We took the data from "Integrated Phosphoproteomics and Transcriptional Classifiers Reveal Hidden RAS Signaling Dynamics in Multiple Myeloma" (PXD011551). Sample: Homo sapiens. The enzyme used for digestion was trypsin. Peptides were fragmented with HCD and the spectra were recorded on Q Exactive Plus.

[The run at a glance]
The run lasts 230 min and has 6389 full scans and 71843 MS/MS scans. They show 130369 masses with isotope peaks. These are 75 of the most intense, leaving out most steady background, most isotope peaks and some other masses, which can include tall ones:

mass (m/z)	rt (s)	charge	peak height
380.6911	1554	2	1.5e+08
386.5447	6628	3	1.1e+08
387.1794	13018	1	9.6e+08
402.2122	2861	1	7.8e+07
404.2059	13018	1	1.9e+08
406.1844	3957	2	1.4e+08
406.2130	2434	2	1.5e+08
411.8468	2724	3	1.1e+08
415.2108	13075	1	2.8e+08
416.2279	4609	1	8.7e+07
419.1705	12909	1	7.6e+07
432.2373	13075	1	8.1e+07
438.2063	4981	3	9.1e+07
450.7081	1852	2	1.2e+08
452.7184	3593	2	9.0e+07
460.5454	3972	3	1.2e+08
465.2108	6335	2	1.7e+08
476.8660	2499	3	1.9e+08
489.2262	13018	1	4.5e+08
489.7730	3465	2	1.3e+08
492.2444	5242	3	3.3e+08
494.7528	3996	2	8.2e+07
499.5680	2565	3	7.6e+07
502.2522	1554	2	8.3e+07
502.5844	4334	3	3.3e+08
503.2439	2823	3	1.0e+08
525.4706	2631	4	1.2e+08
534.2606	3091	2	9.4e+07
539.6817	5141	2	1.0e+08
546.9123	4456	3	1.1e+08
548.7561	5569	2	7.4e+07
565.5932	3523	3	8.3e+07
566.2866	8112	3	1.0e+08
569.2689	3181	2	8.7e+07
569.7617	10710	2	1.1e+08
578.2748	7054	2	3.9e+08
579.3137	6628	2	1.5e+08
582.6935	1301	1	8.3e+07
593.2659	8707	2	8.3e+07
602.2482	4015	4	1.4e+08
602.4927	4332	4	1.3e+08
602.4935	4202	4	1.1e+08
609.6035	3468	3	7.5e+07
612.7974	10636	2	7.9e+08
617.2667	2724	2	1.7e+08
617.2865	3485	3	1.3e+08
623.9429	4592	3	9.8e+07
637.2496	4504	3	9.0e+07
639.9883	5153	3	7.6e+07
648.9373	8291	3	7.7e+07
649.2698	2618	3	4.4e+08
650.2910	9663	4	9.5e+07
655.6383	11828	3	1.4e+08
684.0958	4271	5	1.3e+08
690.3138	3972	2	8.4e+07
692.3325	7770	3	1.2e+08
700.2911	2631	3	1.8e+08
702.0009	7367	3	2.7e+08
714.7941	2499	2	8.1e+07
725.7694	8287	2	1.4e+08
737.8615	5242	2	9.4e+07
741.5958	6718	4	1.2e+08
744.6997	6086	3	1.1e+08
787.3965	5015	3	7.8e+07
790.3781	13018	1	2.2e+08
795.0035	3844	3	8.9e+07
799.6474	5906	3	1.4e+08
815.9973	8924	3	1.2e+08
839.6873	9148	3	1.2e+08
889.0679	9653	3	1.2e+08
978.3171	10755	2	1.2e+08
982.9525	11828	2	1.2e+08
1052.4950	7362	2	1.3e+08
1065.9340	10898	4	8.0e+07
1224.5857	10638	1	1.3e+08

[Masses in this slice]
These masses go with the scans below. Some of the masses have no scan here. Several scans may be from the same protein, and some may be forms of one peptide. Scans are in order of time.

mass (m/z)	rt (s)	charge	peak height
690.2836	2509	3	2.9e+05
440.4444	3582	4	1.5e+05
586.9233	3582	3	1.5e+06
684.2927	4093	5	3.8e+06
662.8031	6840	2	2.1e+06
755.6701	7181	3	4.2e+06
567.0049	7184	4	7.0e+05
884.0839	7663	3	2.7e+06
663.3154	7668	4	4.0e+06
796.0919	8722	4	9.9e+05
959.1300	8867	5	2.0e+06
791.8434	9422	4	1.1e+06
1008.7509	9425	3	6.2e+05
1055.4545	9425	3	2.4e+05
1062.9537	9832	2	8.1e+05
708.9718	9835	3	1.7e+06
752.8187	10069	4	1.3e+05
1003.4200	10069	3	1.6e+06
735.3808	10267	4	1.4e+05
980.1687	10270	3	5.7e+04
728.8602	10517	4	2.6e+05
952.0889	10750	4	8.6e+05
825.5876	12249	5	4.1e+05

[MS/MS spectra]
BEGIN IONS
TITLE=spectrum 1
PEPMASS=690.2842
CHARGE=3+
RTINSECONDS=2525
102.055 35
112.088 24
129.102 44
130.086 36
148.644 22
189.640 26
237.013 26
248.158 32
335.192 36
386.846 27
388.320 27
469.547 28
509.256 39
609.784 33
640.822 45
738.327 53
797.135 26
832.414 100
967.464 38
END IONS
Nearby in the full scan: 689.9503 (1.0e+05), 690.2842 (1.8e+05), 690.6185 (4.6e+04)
Fragment annotation:
248.158 y2 +TK
335.192 y3 +S
509.256 y5 +SS
738.327 y8 +GGD
832.414 b8
129.102 y1-H2O
130.086 y1-NH3
102.055 imm E
112.088 imm R-NH3
Call: SSLRETTGSES(+79.97)DGGDSSSTK selected as M+1 [possible] or SSLRETTGS(+79.97)ESDGGDSSSTK selected as M+1 [unlikely] or SS(+79.97)LRETTGSESDGGDSSSTK selected as M+1 [unlikely] or S(+79.97)SLRETTGSESDGGDSSSTK selected as M+1 [unlikely]
Source protein: SH3 domain-containing kinase-binding protein 1 (SH3KBP1, Q96B97)

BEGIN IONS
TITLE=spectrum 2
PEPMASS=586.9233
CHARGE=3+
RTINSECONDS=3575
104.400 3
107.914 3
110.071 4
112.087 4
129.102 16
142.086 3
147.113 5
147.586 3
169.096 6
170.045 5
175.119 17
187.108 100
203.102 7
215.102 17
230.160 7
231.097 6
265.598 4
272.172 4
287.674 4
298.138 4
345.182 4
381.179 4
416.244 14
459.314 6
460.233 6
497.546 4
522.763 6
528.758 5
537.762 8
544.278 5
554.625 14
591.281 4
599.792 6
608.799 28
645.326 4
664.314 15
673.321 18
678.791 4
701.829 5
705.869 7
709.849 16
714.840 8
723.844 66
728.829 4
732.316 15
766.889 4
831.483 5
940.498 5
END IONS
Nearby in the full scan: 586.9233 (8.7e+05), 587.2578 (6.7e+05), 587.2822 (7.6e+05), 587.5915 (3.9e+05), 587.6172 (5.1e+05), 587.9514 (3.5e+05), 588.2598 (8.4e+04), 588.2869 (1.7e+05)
Fragment annotation:
175.119 y1 +R
459.314 y3 +KR
230.160 y3++
287.674 y4++ +D
460.233 y7++ +TED
215.102 b2 +DV
544.278 y9-H3PO4++
608.799 y10-H3PO4++
673.321 y11-H3PO4++
723.844 y12-H3PO4++
298.138 b3-H2O
187.108 a2
203.102 internal-TE-CO
231.097 internal-TE
112.087 imm R-NH3
Call: DVTEES(+79.97)VTEDDKRR [confident]
Source protein: Overexpressed in colon carcinoma 1 protein (OCC1, Q8TAD7)

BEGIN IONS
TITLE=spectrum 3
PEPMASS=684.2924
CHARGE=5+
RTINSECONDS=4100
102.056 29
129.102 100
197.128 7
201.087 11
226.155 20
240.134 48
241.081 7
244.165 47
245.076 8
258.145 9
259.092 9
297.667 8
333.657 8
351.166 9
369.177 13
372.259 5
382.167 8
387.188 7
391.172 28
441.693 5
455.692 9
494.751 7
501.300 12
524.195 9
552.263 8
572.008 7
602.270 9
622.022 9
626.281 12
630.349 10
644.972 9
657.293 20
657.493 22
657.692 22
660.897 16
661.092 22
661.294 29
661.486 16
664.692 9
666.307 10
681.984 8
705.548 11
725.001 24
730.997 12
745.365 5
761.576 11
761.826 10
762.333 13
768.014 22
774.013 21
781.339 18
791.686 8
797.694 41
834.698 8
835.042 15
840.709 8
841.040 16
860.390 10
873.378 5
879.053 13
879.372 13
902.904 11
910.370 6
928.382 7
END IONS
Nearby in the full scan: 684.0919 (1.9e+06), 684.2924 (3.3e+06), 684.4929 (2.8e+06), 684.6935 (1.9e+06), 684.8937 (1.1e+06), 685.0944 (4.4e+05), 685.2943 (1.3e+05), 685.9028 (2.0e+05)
Fragment annotation: nothing assigned
Call: unknown

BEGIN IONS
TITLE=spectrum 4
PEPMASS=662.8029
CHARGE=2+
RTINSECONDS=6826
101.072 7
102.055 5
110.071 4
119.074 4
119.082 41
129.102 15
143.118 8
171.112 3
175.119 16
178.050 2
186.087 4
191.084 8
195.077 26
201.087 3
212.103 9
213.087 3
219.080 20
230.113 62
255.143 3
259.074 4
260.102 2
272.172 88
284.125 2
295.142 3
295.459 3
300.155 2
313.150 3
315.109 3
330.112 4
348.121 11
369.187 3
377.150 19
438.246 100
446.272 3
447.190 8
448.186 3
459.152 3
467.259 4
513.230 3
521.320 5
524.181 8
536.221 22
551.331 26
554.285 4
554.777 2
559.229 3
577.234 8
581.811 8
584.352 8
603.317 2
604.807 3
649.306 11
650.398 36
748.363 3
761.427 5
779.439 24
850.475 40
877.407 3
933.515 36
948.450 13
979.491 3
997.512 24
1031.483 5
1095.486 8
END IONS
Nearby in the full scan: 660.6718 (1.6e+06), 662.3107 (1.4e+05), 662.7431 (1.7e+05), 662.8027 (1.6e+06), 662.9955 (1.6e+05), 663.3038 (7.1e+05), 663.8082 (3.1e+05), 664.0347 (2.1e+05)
Fragment annotation:
175.119 y1 +R
272.172 y2 +P
536.221 y4 +PS(+79.97)
649.306 y5 +L
748.363 y6 +V
877.407 y7 +E
948.450 y8 +A
1095.486 y9 +M(+15.99)
230.113 b2 +TQ
377.150 b3 +M(+15.99)
448.186 b4 +A
577.234 b5 +E
255.143 y2-NH3
438.246 y4-H3PO4
551.331 y5-H3PO4
650.398 y6-H3PO4
779.439 y7-H3PO4
850.475 y8-H3PO4
997.512 y9-H3PO4
212.103 b2-H2O
213.087 b2-NH3
313.150 b3-CH4SO
513.230 b5-CH4SO
191.084 internal-M(+15.99)A-CO
201.087 internal-AE
219.080 internal-M(+15.99)A
300.155 internal-AEV
330.112 internal-M(+15.99)AE-H2O
348.121 internal-M(+15.99)AE
447.190 internal-M(+15.99)AEV
101.072 imm Q
102.055 imm E
Call: TQM(+15.99)AEVLPS(+79.97)PR [confident]
Source protein: DNA topoisomerase 2-alpha (TOP2A, P11388)

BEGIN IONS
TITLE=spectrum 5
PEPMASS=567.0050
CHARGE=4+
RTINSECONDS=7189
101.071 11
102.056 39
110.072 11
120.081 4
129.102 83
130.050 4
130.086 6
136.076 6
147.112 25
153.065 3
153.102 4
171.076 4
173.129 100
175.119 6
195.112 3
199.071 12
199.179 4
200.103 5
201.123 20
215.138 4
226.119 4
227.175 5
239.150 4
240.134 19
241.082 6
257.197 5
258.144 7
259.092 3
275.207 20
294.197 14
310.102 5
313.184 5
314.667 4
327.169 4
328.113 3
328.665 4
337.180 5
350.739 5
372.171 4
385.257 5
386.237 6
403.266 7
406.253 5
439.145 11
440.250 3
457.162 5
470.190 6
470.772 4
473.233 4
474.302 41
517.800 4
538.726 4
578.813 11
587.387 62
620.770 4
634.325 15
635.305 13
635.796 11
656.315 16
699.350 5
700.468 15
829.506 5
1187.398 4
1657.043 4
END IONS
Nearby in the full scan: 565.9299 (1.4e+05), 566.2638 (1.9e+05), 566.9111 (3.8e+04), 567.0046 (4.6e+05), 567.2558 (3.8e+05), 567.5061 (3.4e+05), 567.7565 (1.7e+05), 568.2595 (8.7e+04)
Fragment annotation:
147.112 y1 +K
275.207 y2 +K
403.266 y3 +Q
474.302 y4 +A
587.387 y5 +L
294.197 y5++
700.468 y6 +I
350.739 y6++
829.506 y7 +E
201.123 b2 +SL
129.102 y1-H2O
130.086 y1-NH3
257.197 y2-H2O
385.257 y3-H2O
386.237 y3-NH3
406.253 y7-H2O++
470.772 y8-H2O++
578.813 y10-H3PO4++
440.250 b4-H2O
328.665 b6-H3PO4++
173.129 a2
199.179 internal-IL-CO
200.103 internal-AQ
227.175 internal-IL
240.134 internal-KE-H2O
241.082 internal-EE-H2O
258.144 internal-KE
259.092 internal-EE
313.184 internal-LAQ
101.071 imm Q
102.056 imm E
Call: SLKES(+79.97)EQES(+79.97)EEEILAQKK [confident]
Source protein: HIRA-interacting protein 3 (HIRIP3, Q9BW71)

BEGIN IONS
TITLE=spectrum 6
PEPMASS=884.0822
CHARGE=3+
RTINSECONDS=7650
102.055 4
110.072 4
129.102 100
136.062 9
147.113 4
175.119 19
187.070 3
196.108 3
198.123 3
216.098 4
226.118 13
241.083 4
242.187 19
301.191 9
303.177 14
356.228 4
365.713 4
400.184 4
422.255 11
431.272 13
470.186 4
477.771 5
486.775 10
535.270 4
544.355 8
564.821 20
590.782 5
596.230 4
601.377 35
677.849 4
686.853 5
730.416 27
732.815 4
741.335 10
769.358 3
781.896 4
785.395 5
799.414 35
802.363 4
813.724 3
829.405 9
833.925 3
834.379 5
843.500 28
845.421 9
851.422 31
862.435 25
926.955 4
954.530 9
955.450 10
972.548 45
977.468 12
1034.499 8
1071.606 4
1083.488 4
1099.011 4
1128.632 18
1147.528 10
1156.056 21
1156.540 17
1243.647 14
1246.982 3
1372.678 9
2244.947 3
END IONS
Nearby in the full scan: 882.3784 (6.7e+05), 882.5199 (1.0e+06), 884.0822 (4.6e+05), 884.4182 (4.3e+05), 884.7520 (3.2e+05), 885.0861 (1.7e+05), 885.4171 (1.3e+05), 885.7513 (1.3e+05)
Fragment annotation:
175.119 y1 +R
303.177 y2 +Q
431.272 y3 +K
544.355 y4 +L
601.377 y5 +G
301.191 y5++
730.416 y6 +E
365.713 y6++
843.500 y7 +L
422.255 y7++
972.548 y8 +E
486.775 y8++
1071.606 y9 +V
1128.632 y10 +G
564.821 y10++
1243.647 y11 +D
686.853 y12++ +E
799.414 y14++ +PQ
1083.488 y19++
242.187 b2 +IK
356.228 b3 +N
829.405 b7
954.530 y8-H2O
477.771 y8-H2O++
677.849 y12-H2O++
833.925 y15-H3PO4++
862.435 y16-H3PO4++
926.955 y17-H3PO4++
977.468 y18-H3PO4++
1034.499 y19-H3PO4++
1099.011 y20-H3PO4++
1156.056 y21-H3PO4++
955.450 b9-H3PO4
590.782 b11-H3PO4++
741.335 b14-H3PO4++
851.422 precursor-H3PO4+++
187.070 internal-EG
198.123 internal-PQ-CO
216.098 internal-NT
226.118 internal-PQ
470.186 internal-PQED
102.055 imm E
Call: IKNENTEGS(+79.97)PQEDGVELEGLKQR [confident]
Source protein: DNA topoisomerase 2-alpha (TOP2A, P11388)

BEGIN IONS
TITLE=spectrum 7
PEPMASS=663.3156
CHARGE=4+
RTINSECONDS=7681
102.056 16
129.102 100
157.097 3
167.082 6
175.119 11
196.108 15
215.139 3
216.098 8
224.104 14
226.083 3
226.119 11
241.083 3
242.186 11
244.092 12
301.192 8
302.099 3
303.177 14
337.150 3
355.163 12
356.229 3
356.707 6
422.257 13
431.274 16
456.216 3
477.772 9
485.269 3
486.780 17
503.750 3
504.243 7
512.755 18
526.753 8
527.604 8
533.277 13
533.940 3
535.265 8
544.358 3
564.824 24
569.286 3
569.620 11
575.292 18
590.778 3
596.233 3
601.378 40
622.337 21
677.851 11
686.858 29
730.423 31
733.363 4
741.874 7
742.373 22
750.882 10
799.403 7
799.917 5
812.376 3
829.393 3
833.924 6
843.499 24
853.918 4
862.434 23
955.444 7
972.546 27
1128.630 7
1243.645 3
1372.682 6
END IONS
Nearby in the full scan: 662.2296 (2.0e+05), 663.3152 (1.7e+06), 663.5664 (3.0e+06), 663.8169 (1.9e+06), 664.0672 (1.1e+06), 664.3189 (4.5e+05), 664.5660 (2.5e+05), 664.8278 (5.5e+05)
Same neutral mass as scan 6, in a different charge state. Shared peaks include scan 6's y7++, y8, y8++, y10, y10++, y11, y12++ and y14++.
Fragment annotation:
175.119 y1 +R
303.177 y2 +Q
431.274 y3 +K
544.358 y4 +L
601.378 y5 +G
301.192 y5++
730.423 y6 +E
843.499 y7 +L
422.257 y7++
972.546 y8 +E
486.780 y8++
1128.630 y10 +GV
564.824 y10++
1243.645 y11 +D
622.337 y11++
1372.682 y12 +E
686.858 y12++
750.882 y13++ +Q
799.403 y14++ +P
533.277 y14+++
242.186 b2 +IK
356.229 b3 +N
485.269 b4 +E
829.393 b7 +NTE
356.707 y6-H2O++
477.772 y8-H2O++
677.851 y12-H2O++
741.874 y13-H2O++
742.373 y13-NH3++
833.924 y15-H3PO4++
862.434 y16-H3PO4++
812.376 b7-NH3
955.444 b9-H3PO4
526.753 b10-H3PO4++
590.778 b11-H3PO4++
129.102 internal-GV-CO
157.097 internal-GV
216.098 internal-NT
226.083 internal-NE-H2O
226.119 internal-PQ
244.092 internal-NE
302.099 internal-EDG
337.150 internal-PQE-H2O
355.163 internal-PQE
102.056 imm E
Call: IKNENTEGS(+79.97)PQEDGVELEGLKQR [confident]
Source protein: DNA topoisomerase 2-alpha (TOP2A, P11388)

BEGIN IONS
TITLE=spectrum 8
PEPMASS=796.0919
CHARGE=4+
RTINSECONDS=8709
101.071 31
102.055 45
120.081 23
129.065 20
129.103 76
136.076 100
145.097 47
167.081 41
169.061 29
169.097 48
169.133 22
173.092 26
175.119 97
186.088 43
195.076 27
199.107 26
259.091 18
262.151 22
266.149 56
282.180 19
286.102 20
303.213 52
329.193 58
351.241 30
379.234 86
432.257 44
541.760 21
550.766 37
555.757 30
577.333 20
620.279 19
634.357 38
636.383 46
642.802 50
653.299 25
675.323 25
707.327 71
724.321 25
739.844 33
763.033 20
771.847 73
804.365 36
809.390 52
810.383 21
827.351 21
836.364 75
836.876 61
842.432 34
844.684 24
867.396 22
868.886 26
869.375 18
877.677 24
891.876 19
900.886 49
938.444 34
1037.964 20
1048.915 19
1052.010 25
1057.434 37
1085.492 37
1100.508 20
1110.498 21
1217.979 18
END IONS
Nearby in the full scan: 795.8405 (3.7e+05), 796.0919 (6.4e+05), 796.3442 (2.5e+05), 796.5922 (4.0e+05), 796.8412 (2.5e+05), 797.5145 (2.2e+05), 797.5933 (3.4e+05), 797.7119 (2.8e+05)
Fragment annotation:
175.119 y1 +R
303.213 y2 +K
432.257 y3 +E
642.802 y10++
707.327 y11++ +E
771.847 y12++ +E
836.364 y13++ +E
900.886 y14++ +E
1048.915 y16++ +S(+79.97)E
173.092 b2 +TA
675.323 y11-CH4SO++
739.844 y12-CH4SO++
804.365 y13-CH4SO++
827.351 y13-H2O++
868.886 y14-CH4SO++
891.876 y14-H2O++
1057.434 y17-H3PO4++
145.097 a2
266.149 internal-APP
282.180 internal-PAL
379.234 internal-PPAL
577.333 internal-PPALPT
102.055 imm E
136.076 imm Y
Call: TAPPALPTGYDS(+79.97)EEEEESRPM(+15.99)SYDEKR selected as M+1 [likely] or TAPPALPTGY(+79.97)DSEEEEESRPM(+15.99)SYDEKR selected as M+1 [unlikely]
Source protein: Bromodomain-containing protein 2 (BRD2, P25440)

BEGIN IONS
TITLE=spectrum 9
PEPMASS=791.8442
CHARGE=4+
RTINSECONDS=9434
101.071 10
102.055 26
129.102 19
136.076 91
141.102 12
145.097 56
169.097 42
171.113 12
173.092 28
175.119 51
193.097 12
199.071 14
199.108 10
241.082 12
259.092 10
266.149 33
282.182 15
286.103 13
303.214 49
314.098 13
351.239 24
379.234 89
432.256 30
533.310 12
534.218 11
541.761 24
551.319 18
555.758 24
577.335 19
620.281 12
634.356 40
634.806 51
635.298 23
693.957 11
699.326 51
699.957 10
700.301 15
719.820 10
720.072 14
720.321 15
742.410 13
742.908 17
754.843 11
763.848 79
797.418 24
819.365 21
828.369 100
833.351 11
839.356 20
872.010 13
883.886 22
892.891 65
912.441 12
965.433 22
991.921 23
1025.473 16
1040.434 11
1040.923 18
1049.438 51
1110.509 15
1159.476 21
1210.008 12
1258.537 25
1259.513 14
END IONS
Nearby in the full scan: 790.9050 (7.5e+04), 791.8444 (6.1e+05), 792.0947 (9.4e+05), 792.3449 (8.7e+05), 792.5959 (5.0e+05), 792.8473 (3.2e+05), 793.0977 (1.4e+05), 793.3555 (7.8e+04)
Fragment annotation:
175.119 y1 +R
303.214 y2 +K
432.256 y3 +E
1025.473 y8
634.806 y10++ +SR
699.326 y11++ +E
763.848 y12++ +E
828.369 y13++ +E
892.891 y14++ +E
872.010 y21+++
173.092 b2 +TA
551.319 b6
754.843 y12-H2O++
819.365 y13-H2O++
883.886 y14-H2O++
991.921 y16-H3PO4++
1049.438 y17-H3PO4++
1159.476 y19-H3PO4++
1210.008 y20-H3PO4++
1258.537 y21-H3PO4++
533.310 b6-H2O
145.097 a2
141.102 internal-AP-CO
169.097 internal-AP
171.113 internal-PT-CO
199.108 internal-PT
241.082 internal-EE-H2O
259.092 internal-EE
266.149 internal-APP
282.182 internal-PAL
379.234 internal-PPAL
534.218 internal-PTGYD
577.335 internal-PPALPT
102.055 imm E
136.076 imm Y
Call: TAPPALPTGYDS(+79.97)EEEEESRPMSYDEKR [confident]
Source protein: Bromodomain-containing protein 2 (BRD2, P25440)

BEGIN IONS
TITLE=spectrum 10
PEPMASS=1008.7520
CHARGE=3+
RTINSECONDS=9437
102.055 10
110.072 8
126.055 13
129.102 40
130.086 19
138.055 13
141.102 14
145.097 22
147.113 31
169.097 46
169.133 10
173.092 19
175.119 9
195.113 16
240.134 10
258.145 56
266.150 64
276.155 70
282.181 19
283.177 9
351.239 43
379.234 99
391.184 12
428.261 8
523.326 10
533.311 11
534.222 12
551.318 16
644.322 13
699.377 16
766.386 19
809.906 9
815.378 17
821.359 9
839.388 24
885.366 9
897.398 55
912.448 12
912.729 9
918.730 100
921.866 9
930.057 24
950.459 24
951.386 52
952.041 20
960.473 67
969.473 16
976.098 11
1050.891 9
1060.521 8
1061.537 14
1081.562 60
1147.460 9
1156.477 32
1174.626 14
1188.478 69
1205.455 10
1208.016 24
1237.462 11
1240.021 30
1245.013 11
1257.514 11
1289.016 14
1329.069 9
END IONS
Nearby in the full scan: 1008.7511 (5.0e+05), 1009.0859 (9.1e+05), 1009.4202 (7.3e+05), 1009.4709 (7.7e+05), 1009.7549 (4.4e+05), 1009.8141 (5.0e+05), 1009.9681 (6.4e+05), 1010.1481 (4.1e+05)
Compared with scan 9, the neutral mass is about 140.11 Da lighter. Shared peaks include that scan's b2 and b6. Moved by the same mass: that scan's y8 to 885.366 (y7 here).
Fragment annotation:
147.113 y1 +K
276.155 y2 +E
391.184 y3 +D
885.366 y7
1237.462 y20++
951.386 y24+++
173.092 b2 +TA
551.318 b6
129.102 y1-H2O
130.086 y1-NH3
258.145 y2-H2O
921.866 y15-H3PO4++
1188.478 y20-H3PO4++
1245.013 y21-H3PO4++
1329.069 y23-H3PO4++
533.311 b6-H2O
145.097 a2
523.326 a6
976.098 precursor-H3PO4+++
266.150 internal-APP
282.181 internal-PAL
379.234 internal-PPAL
534.222 internal-PTGYD
102.055 imm E
Call: TAPPALPTGYDSEEEEES(+79.97)RPM(+15.99)SYDEK [possible] or TAPPALPTGYDS(+79.97)EEEEESRPM(+15.99)SYDEK [unlikely] or TAPPALPTGYDSEEEEESRPM(+15.99)S(+79.97)YDEK [unlikely]
Source protein: Bromodomain-containing protein 2 (BRD2, P25440)

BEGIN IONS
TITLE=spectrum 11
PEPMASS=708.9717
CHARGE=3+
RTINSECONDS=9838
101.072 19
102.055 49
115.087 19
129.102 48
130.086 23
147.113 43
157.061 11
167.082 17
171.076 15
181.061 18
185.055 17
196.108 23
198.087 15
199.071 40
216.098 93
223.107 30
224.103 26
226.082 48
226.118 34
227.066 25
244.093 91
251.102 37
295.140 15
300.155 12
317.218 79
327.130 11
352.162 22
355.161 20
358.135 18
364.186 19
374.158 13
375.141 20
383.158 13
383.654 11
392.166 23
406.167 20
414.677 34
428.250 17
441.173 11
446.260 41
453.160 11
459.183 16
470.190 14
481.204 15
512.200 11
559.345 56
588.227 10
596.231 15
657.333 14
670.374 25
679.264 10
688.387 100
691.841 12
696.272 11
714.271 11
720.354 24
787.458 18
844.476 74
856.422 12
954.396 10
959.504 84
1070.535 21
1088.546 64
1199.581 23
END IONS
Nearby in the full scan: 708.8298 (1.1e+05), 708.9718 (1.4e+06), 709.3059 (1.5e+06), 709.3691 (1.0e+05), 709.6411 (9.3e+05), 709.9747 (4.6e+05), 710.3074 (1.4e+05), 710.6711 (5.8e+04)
Fragment annotation:
147.113 y1 +K
317.218 y3 +GL
446.260 y4 +E
559.345 y5 +L
688.387 y6 +E
787.458 y7 +V
844.476 y8 +G
959.504 y9 +D
1088.546 y10 +E
657.333 y12++ +PQ
244.093 b2 +NE
358.135 b3 +N
459.183 b4 +T
588.227 b5 +E
129.102 y1-H2O
130.086 y1-NH3
428.250 y4-H2O
670.374 y6-H2O
1070.535 y10-H2O
1199.581 y11-NH3
691.841 y13-H3PO4++
720.354 y14-H3PO4++
226.082 b2-H2O
227.066 b2-NH3
441.173 b4-H2O
714.271 b7-H3PO4
216.098 a2
226.118 internal-PQ
300.155 internal-LEG
355.161 internal-PQE
470.190 internal-PQED
101.072 imm Q
102.055 imm E
Call: NENTEGS(+79.97)PQEDGVELEGLK [confident]
Source protein: DNA topoisomerase 2-alpha (TOP2A, P11388)

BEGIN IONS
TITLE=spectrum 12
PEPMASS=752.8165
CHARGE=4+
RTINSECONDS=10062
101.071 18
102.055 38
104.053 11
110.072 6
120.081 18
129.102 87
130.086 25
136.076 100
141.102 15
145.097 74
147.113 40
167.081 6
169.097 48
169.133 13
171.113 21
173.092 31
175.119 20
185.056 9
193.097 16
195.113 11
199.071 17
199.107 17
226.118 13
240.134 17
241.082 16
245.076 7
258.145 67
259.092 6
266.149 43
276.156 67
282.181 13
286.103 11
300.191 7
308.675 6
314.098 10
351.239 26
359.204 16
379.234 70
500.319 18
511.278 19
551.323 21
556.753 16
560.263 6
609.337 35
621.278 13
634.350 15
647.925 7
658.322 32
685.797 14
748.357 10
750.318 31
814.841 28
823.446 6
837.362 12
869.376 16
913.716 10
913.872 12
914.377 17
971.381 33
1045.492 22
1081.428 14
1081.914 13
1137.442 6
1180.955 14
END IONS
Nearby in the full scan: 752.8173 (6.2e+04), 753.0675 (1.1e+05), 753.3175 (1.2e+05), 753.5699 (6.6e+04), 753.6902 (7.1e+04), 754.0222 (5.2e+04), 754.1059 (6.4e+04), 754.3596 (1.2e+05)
Compared with scan 9, the neutral mass is about 156.11 Da lighter. The peaks in common include that scan's b2 and b6. Moved by the same mass, divided by the ion's charge: that scan's y8 to 869.376 (y7 here), y10++ to 556.753 (y9++ here), y11++ to 621.278 (y10++ here), y12++ to 685.797 (y11++ here), y13++ to 750.318 (y12++ here).
Fragment annotation:
147.113 y1 +K
276.156 y2 +E
869.376 y7
556.753 y9++ +SR
621.278 y10++ +E
685.797 y11++ +E
750.318 y12++ +E
814.841 y13++ +E
1180.955 y19++
913.716 y23+++
173.092 b2 +TA
551.323 b6
129.102 y1-H2O
130.086 y1-NH3
258.145 y2-H2O
913.872 y15-H3PO4++
971.381 y16-H3PO4++
1081.428 y18-H3PO4++
145.097 a2
141.102 internal-AP-CO
169.097 internal-AP
171.113 internal-PT-CO
195.113 internal-PP
199.107 internal-PT
241.082 internal-EE-H2O
245.076 internal-DE
259.092 internal-EE
266.149 internal-APP
282.181 internal-PAL
379.234 internal-PPAL
102.055 imm E
104.053 imm M
136.076 imm Y
914.377 y15-H3PO4++ 13C
Call: TAPPALPTGYDS(+79.97)EEEEESRPMSYDEK [confident]
Source protein: Bromodomain-containing protein 2 (BRD2, P25440)

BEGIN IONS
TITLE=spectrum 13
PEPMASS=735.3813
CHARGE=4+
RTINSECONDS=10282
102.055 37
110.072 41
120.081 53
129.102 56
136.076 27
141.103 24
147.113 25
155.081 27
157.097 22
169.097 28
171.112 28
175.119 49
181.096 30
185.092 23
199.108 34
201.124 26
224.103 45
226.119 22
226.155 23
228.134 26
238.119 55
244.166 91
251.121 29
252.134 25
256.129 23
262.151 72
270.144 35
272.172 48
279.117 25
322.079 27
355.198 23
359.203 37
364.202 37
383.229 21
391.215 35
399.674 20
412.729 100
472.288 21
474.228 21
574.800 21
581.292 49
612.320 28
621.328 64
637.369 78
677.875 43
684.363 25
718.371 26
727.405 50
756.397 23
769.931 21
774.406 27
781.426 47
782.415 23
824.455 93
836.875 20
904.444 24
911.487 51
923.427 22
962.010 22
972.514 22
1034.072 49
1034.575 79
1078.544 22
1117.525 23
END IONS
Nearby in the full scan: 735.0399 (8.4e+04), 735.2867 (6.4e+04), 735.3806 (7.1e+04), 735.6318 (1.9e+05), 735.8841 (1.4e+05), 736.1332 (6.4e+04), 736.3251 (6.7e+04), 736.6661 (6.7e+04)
Fragment annotation:
147.113 y1 +K
244.166 y2 +P
727.405 y7
364.202 y7++
824.455 y8 +P
412.729 y8++
911.487 y9 +S
774.406 b7
972.514 b9 +PT
621.328 b12++ +PTA
677.875 b13++ +I
769.931 b15++ +LA
129.102 y1-H2O
226.155 y2-H2O
355.198 y3-H2O
574.800 y12-H3PO4++
1034.072 y22-H3PO4++
756.397 b7-H2O
612.320 b12-H2O++
226.119 internal-APG
238.119 internal-PAS-H2O
252.134 internal-PPG
256.129 internal-PAS
270.144 internal-PTA
322.079 internal-PGS(+79.97)
383.229 internal-PTAI
581.292 internal-PPGSLE
102.055 imm E
1034.575 y22-H3PO4++ 13C
Call: RKADTTTPTPTAILAPGS(+79.97)PASPPGSLEPK [probable]
Source protein: Bromodomain-containing protein 2 (BRD2, P25440)

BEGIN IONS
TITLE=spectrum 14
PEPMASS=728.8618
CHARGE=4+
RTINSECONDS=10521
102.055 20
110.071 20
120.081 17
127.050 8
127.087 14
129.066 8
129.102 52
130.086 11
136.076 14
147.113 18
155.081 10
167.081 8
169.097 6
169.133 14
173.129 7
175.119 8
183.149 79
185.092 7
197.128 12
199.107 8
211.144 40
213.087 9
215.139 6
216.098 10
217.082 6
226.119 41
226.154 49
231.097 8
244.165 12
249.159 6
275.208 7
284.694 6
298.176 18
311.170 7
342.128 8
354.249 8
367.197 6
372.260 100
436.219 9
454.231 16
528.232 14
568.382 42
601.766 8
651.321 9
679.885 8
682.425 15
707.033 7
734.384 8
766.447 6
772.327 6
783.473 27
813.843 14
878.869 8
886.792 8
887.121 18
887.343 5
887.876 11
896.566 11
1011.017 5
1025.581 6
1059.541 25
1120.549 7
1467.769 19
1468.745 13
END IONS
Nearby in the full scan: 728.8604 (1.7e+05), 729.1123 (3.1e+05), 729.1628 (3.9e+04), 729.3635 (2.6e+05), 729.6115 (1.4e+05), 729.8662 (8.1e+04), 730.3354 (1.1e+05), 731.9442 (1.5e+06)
Fragment annotation:
147.113 y1 +K
275.208 y2 +K
372.260 y3 +P
568.382 y5 +PV
284.694 y5++
682.425 y6 +N
783.473 y7 +T
896.566 y8 +I
1025.581 y9 +E
1467.769 y13
734.384 y13++
1011.017 y18++
1059.541 y19++ +P
129.102 y1-H2O
130.086 y1-NH3
354.249 y3-H2O
766.447 y7-NH3
127.050 b2-H3PO4
226.119 b3-H3PO4
298.176 internal-PLS
311.170 internal-NPV
342.128 internal-PDE
367.197 internal-PPAT
651.321 internal-PPATHF
102.055 imm E
110.071 imm H
120.081 imm F
Call: GS(+79.97)VPLSSSPPATHFPDETEITNPVPKK [possible] or GSVPLSSS(+79.97)PPATHFPDETEITNPVPKK [unlikely] or GSVPLS(+79.97)SSPPATHFPDETEITNPVPKK [unlikely] or GSVPLSS(+79.97)SPPATHFPDETEITNPVPKK [unlikely]
Source protein: DNA topoisomerase 2-alpha (TOP2A, P11388)

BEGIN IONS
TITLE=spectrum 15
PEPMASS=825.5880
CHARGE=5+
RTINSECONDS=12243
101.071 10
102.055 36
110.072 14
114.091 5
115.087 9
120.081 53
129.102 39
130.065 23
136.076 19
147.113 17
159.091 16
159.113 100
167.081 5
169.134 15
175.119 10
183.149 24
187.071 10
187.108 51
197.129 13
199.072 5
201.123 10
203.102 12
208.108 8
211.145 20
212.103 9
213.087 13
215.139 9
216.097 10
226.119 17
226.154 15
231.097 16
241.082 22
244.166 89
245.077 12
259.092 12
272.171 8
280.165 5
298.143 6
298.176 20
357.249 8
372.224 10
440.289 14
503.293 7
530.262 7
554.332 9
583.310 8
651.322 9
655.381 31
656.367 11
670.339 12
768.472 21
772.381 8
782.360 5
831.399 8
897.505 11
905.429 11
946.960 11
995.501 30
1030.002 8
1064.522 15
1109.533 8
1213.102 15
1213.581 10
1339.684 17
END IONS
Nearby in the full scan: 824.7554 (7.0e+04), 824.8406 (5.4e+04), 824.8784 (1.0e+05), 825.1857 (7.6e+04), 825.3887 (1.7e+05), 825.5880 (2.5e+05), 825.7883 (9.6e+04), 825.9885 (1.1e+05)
Fragment annotation:
147.113 y1 +K
244.166 y2 +P
440.289 y4 +PV
554.332 y5 +N
655.381 y6 +T
768.472 y7 +I
897.505 y8 +E
1339.684 y12
670.339 y12++
946.960 y17++
995.501 y18++ +P
187.108 b2 +SV
129.102 y1-H2O
226.154 y2-H2O
1030.002 y19-H3PO4++
1213.581 y22-H2O++
583.310 b6-H3PO4
782.360 b15-H2O++
159.113 a2
169.134 internal-VP-CO
183.149 internal-PL-CO
187.071 internal-AD
197.129 internal-VP
201.123 internal-LS
203.102 internal-ET-CO
211.145 internal-PL
212.103 internal-NP
213.087 internal-PD
215.139 internal-IT
216.097 internal-TN
231.097 internal-ET
245.077 internal-DE
280.165 internal-PLS-H2O
298.176 internal-PLS
372.224 internal-VKGS
651.322 internal-PPATHF
102.055 imm E
110.072 imm H
120.081 imm F
Call: SVVS(+79.97)DLEADDVKGSVPLSSS(+79.97)PPATHFPDETEITNPVPK selected as M+2 [unlikely] or SVVSDLEADDVKGS(+79.97)VPLSSS(+79.97)PPATHFPDETEITNPVPK selected as M+2 [unlikely] or SVVS(+79.97)DLEADDVKGS(+79.97)VPLSSSPPATHFPDETEITNPVPK selected as M+2 [unlikely] or SVVSDLEADDVKGSVPLS(+79.97)SS(+79.97)PPATHFPDETEITNPVPK selected as M+2 [unlikely]
Source protein: DNA topoisomerase 2-alpha (TOP2A, P11388), if the peptide is right

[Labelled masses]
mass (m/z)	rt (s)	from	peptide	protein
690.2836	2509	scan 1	SSLRETTGSES(+79.97)DGGDSSSTK selected as M+1 (site uncertain)	SH3KBP1
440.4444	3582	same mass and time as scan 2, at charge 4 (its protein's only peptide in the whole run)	DVTEES(+79.97)VTEDDKRR	OCC1 (rests on one peptide)
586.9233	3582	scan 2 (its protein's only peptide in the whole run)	DVTEES(+79.97)VTEDDKRR	OCC1 (rests on one peptide)
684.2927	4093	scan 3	unassigned	-
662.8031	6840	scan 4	TQM(+15.99)AEVLPS(+79.97)PR	TOP2A
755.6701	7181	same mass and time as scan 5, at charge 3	SLKES(+79.97)EQES(+79.97)EEEILAQKK	HIRIP3
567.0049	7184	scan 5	SLKES(+79.97)EQES(+79.97)EEEILAQKK	HIRIP3
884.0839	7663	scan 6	IKNENTEGS(+79.97)PQEDGVELEGLKQR	TOP2A
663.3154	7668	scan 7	IKNENTEGS(+79.97)PQEDGVELEGLKQR	TOP2A
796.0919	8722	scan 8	TAPPALPTGYDS(+79.97)EEEEESRPM(+15.99)SYDEKR selected as M+1 (site uncertain)	BRD2
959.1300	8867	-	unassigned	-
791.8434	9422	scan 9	TAPPALPTGYDS(+79.97)EEEEESRPMSYDEKR	BRD2
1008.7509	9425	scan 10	TAPPALPTGYDSEEEEES(+79.97)RPM(+15.99)SYDEK (site uncertain)	BRD2
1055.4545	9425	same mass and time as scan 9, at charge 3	TAPPALPTGYDS(+79.97)EEEEESRPMSYDEKR	BRD2
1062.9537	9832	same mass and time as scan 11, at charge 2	NENTEGS(+79.97)PQEDGVELEGLK	TOP2A
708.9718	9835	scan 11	NENTEGS(+79.97)PQEDGVELEGLK	TOP2A
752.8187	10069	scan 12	TAPPALPTGYDS(+79.97)EEEEESRPMSYDEK	BRD2
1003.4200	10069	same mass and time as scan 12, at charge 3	TAPPALPTGYDS(+79.97)EEEEESRPMSYDEK	BRD2
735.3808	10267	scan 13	RKADTTTPTPTAILAPGS(+79.97)PASPPGSLEPK	BRD2
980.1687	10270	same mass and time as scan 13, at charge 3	RKADTTTPTPTAILAPGS(+79.97)PASPPGSLEPK	BRD2
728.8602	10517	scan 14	GS(+79.97)VPLSSSPPATHFPDETEITNPVPKK (site uncertain)	TOP2A
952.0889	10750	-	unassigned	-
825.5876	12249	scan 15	SVVS(+79.97)DLEADDVKGSVPLSSS(+79.97)PPATHFPDETEITNPVPK selected as M+2 (only a guess)	TOP2A, if the peptide is right

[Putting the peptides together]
- Scans 4, 6, 7, 11 and 14: 4 peptides of DNA topoisomerase 2-alpha (TOP2A, P11388). These scans cover residues 1205-1215, 1239-1261 and 1386-1412 of its 1531 residues. Scan 15 may belong here too.
- Scans 8, 9, 10, 12 and 13: 3 peptides of Bromodomain-containing protein 2 (BRD2, P25440). These scans cover residues 281-309 and 622-648 of its 801 residues.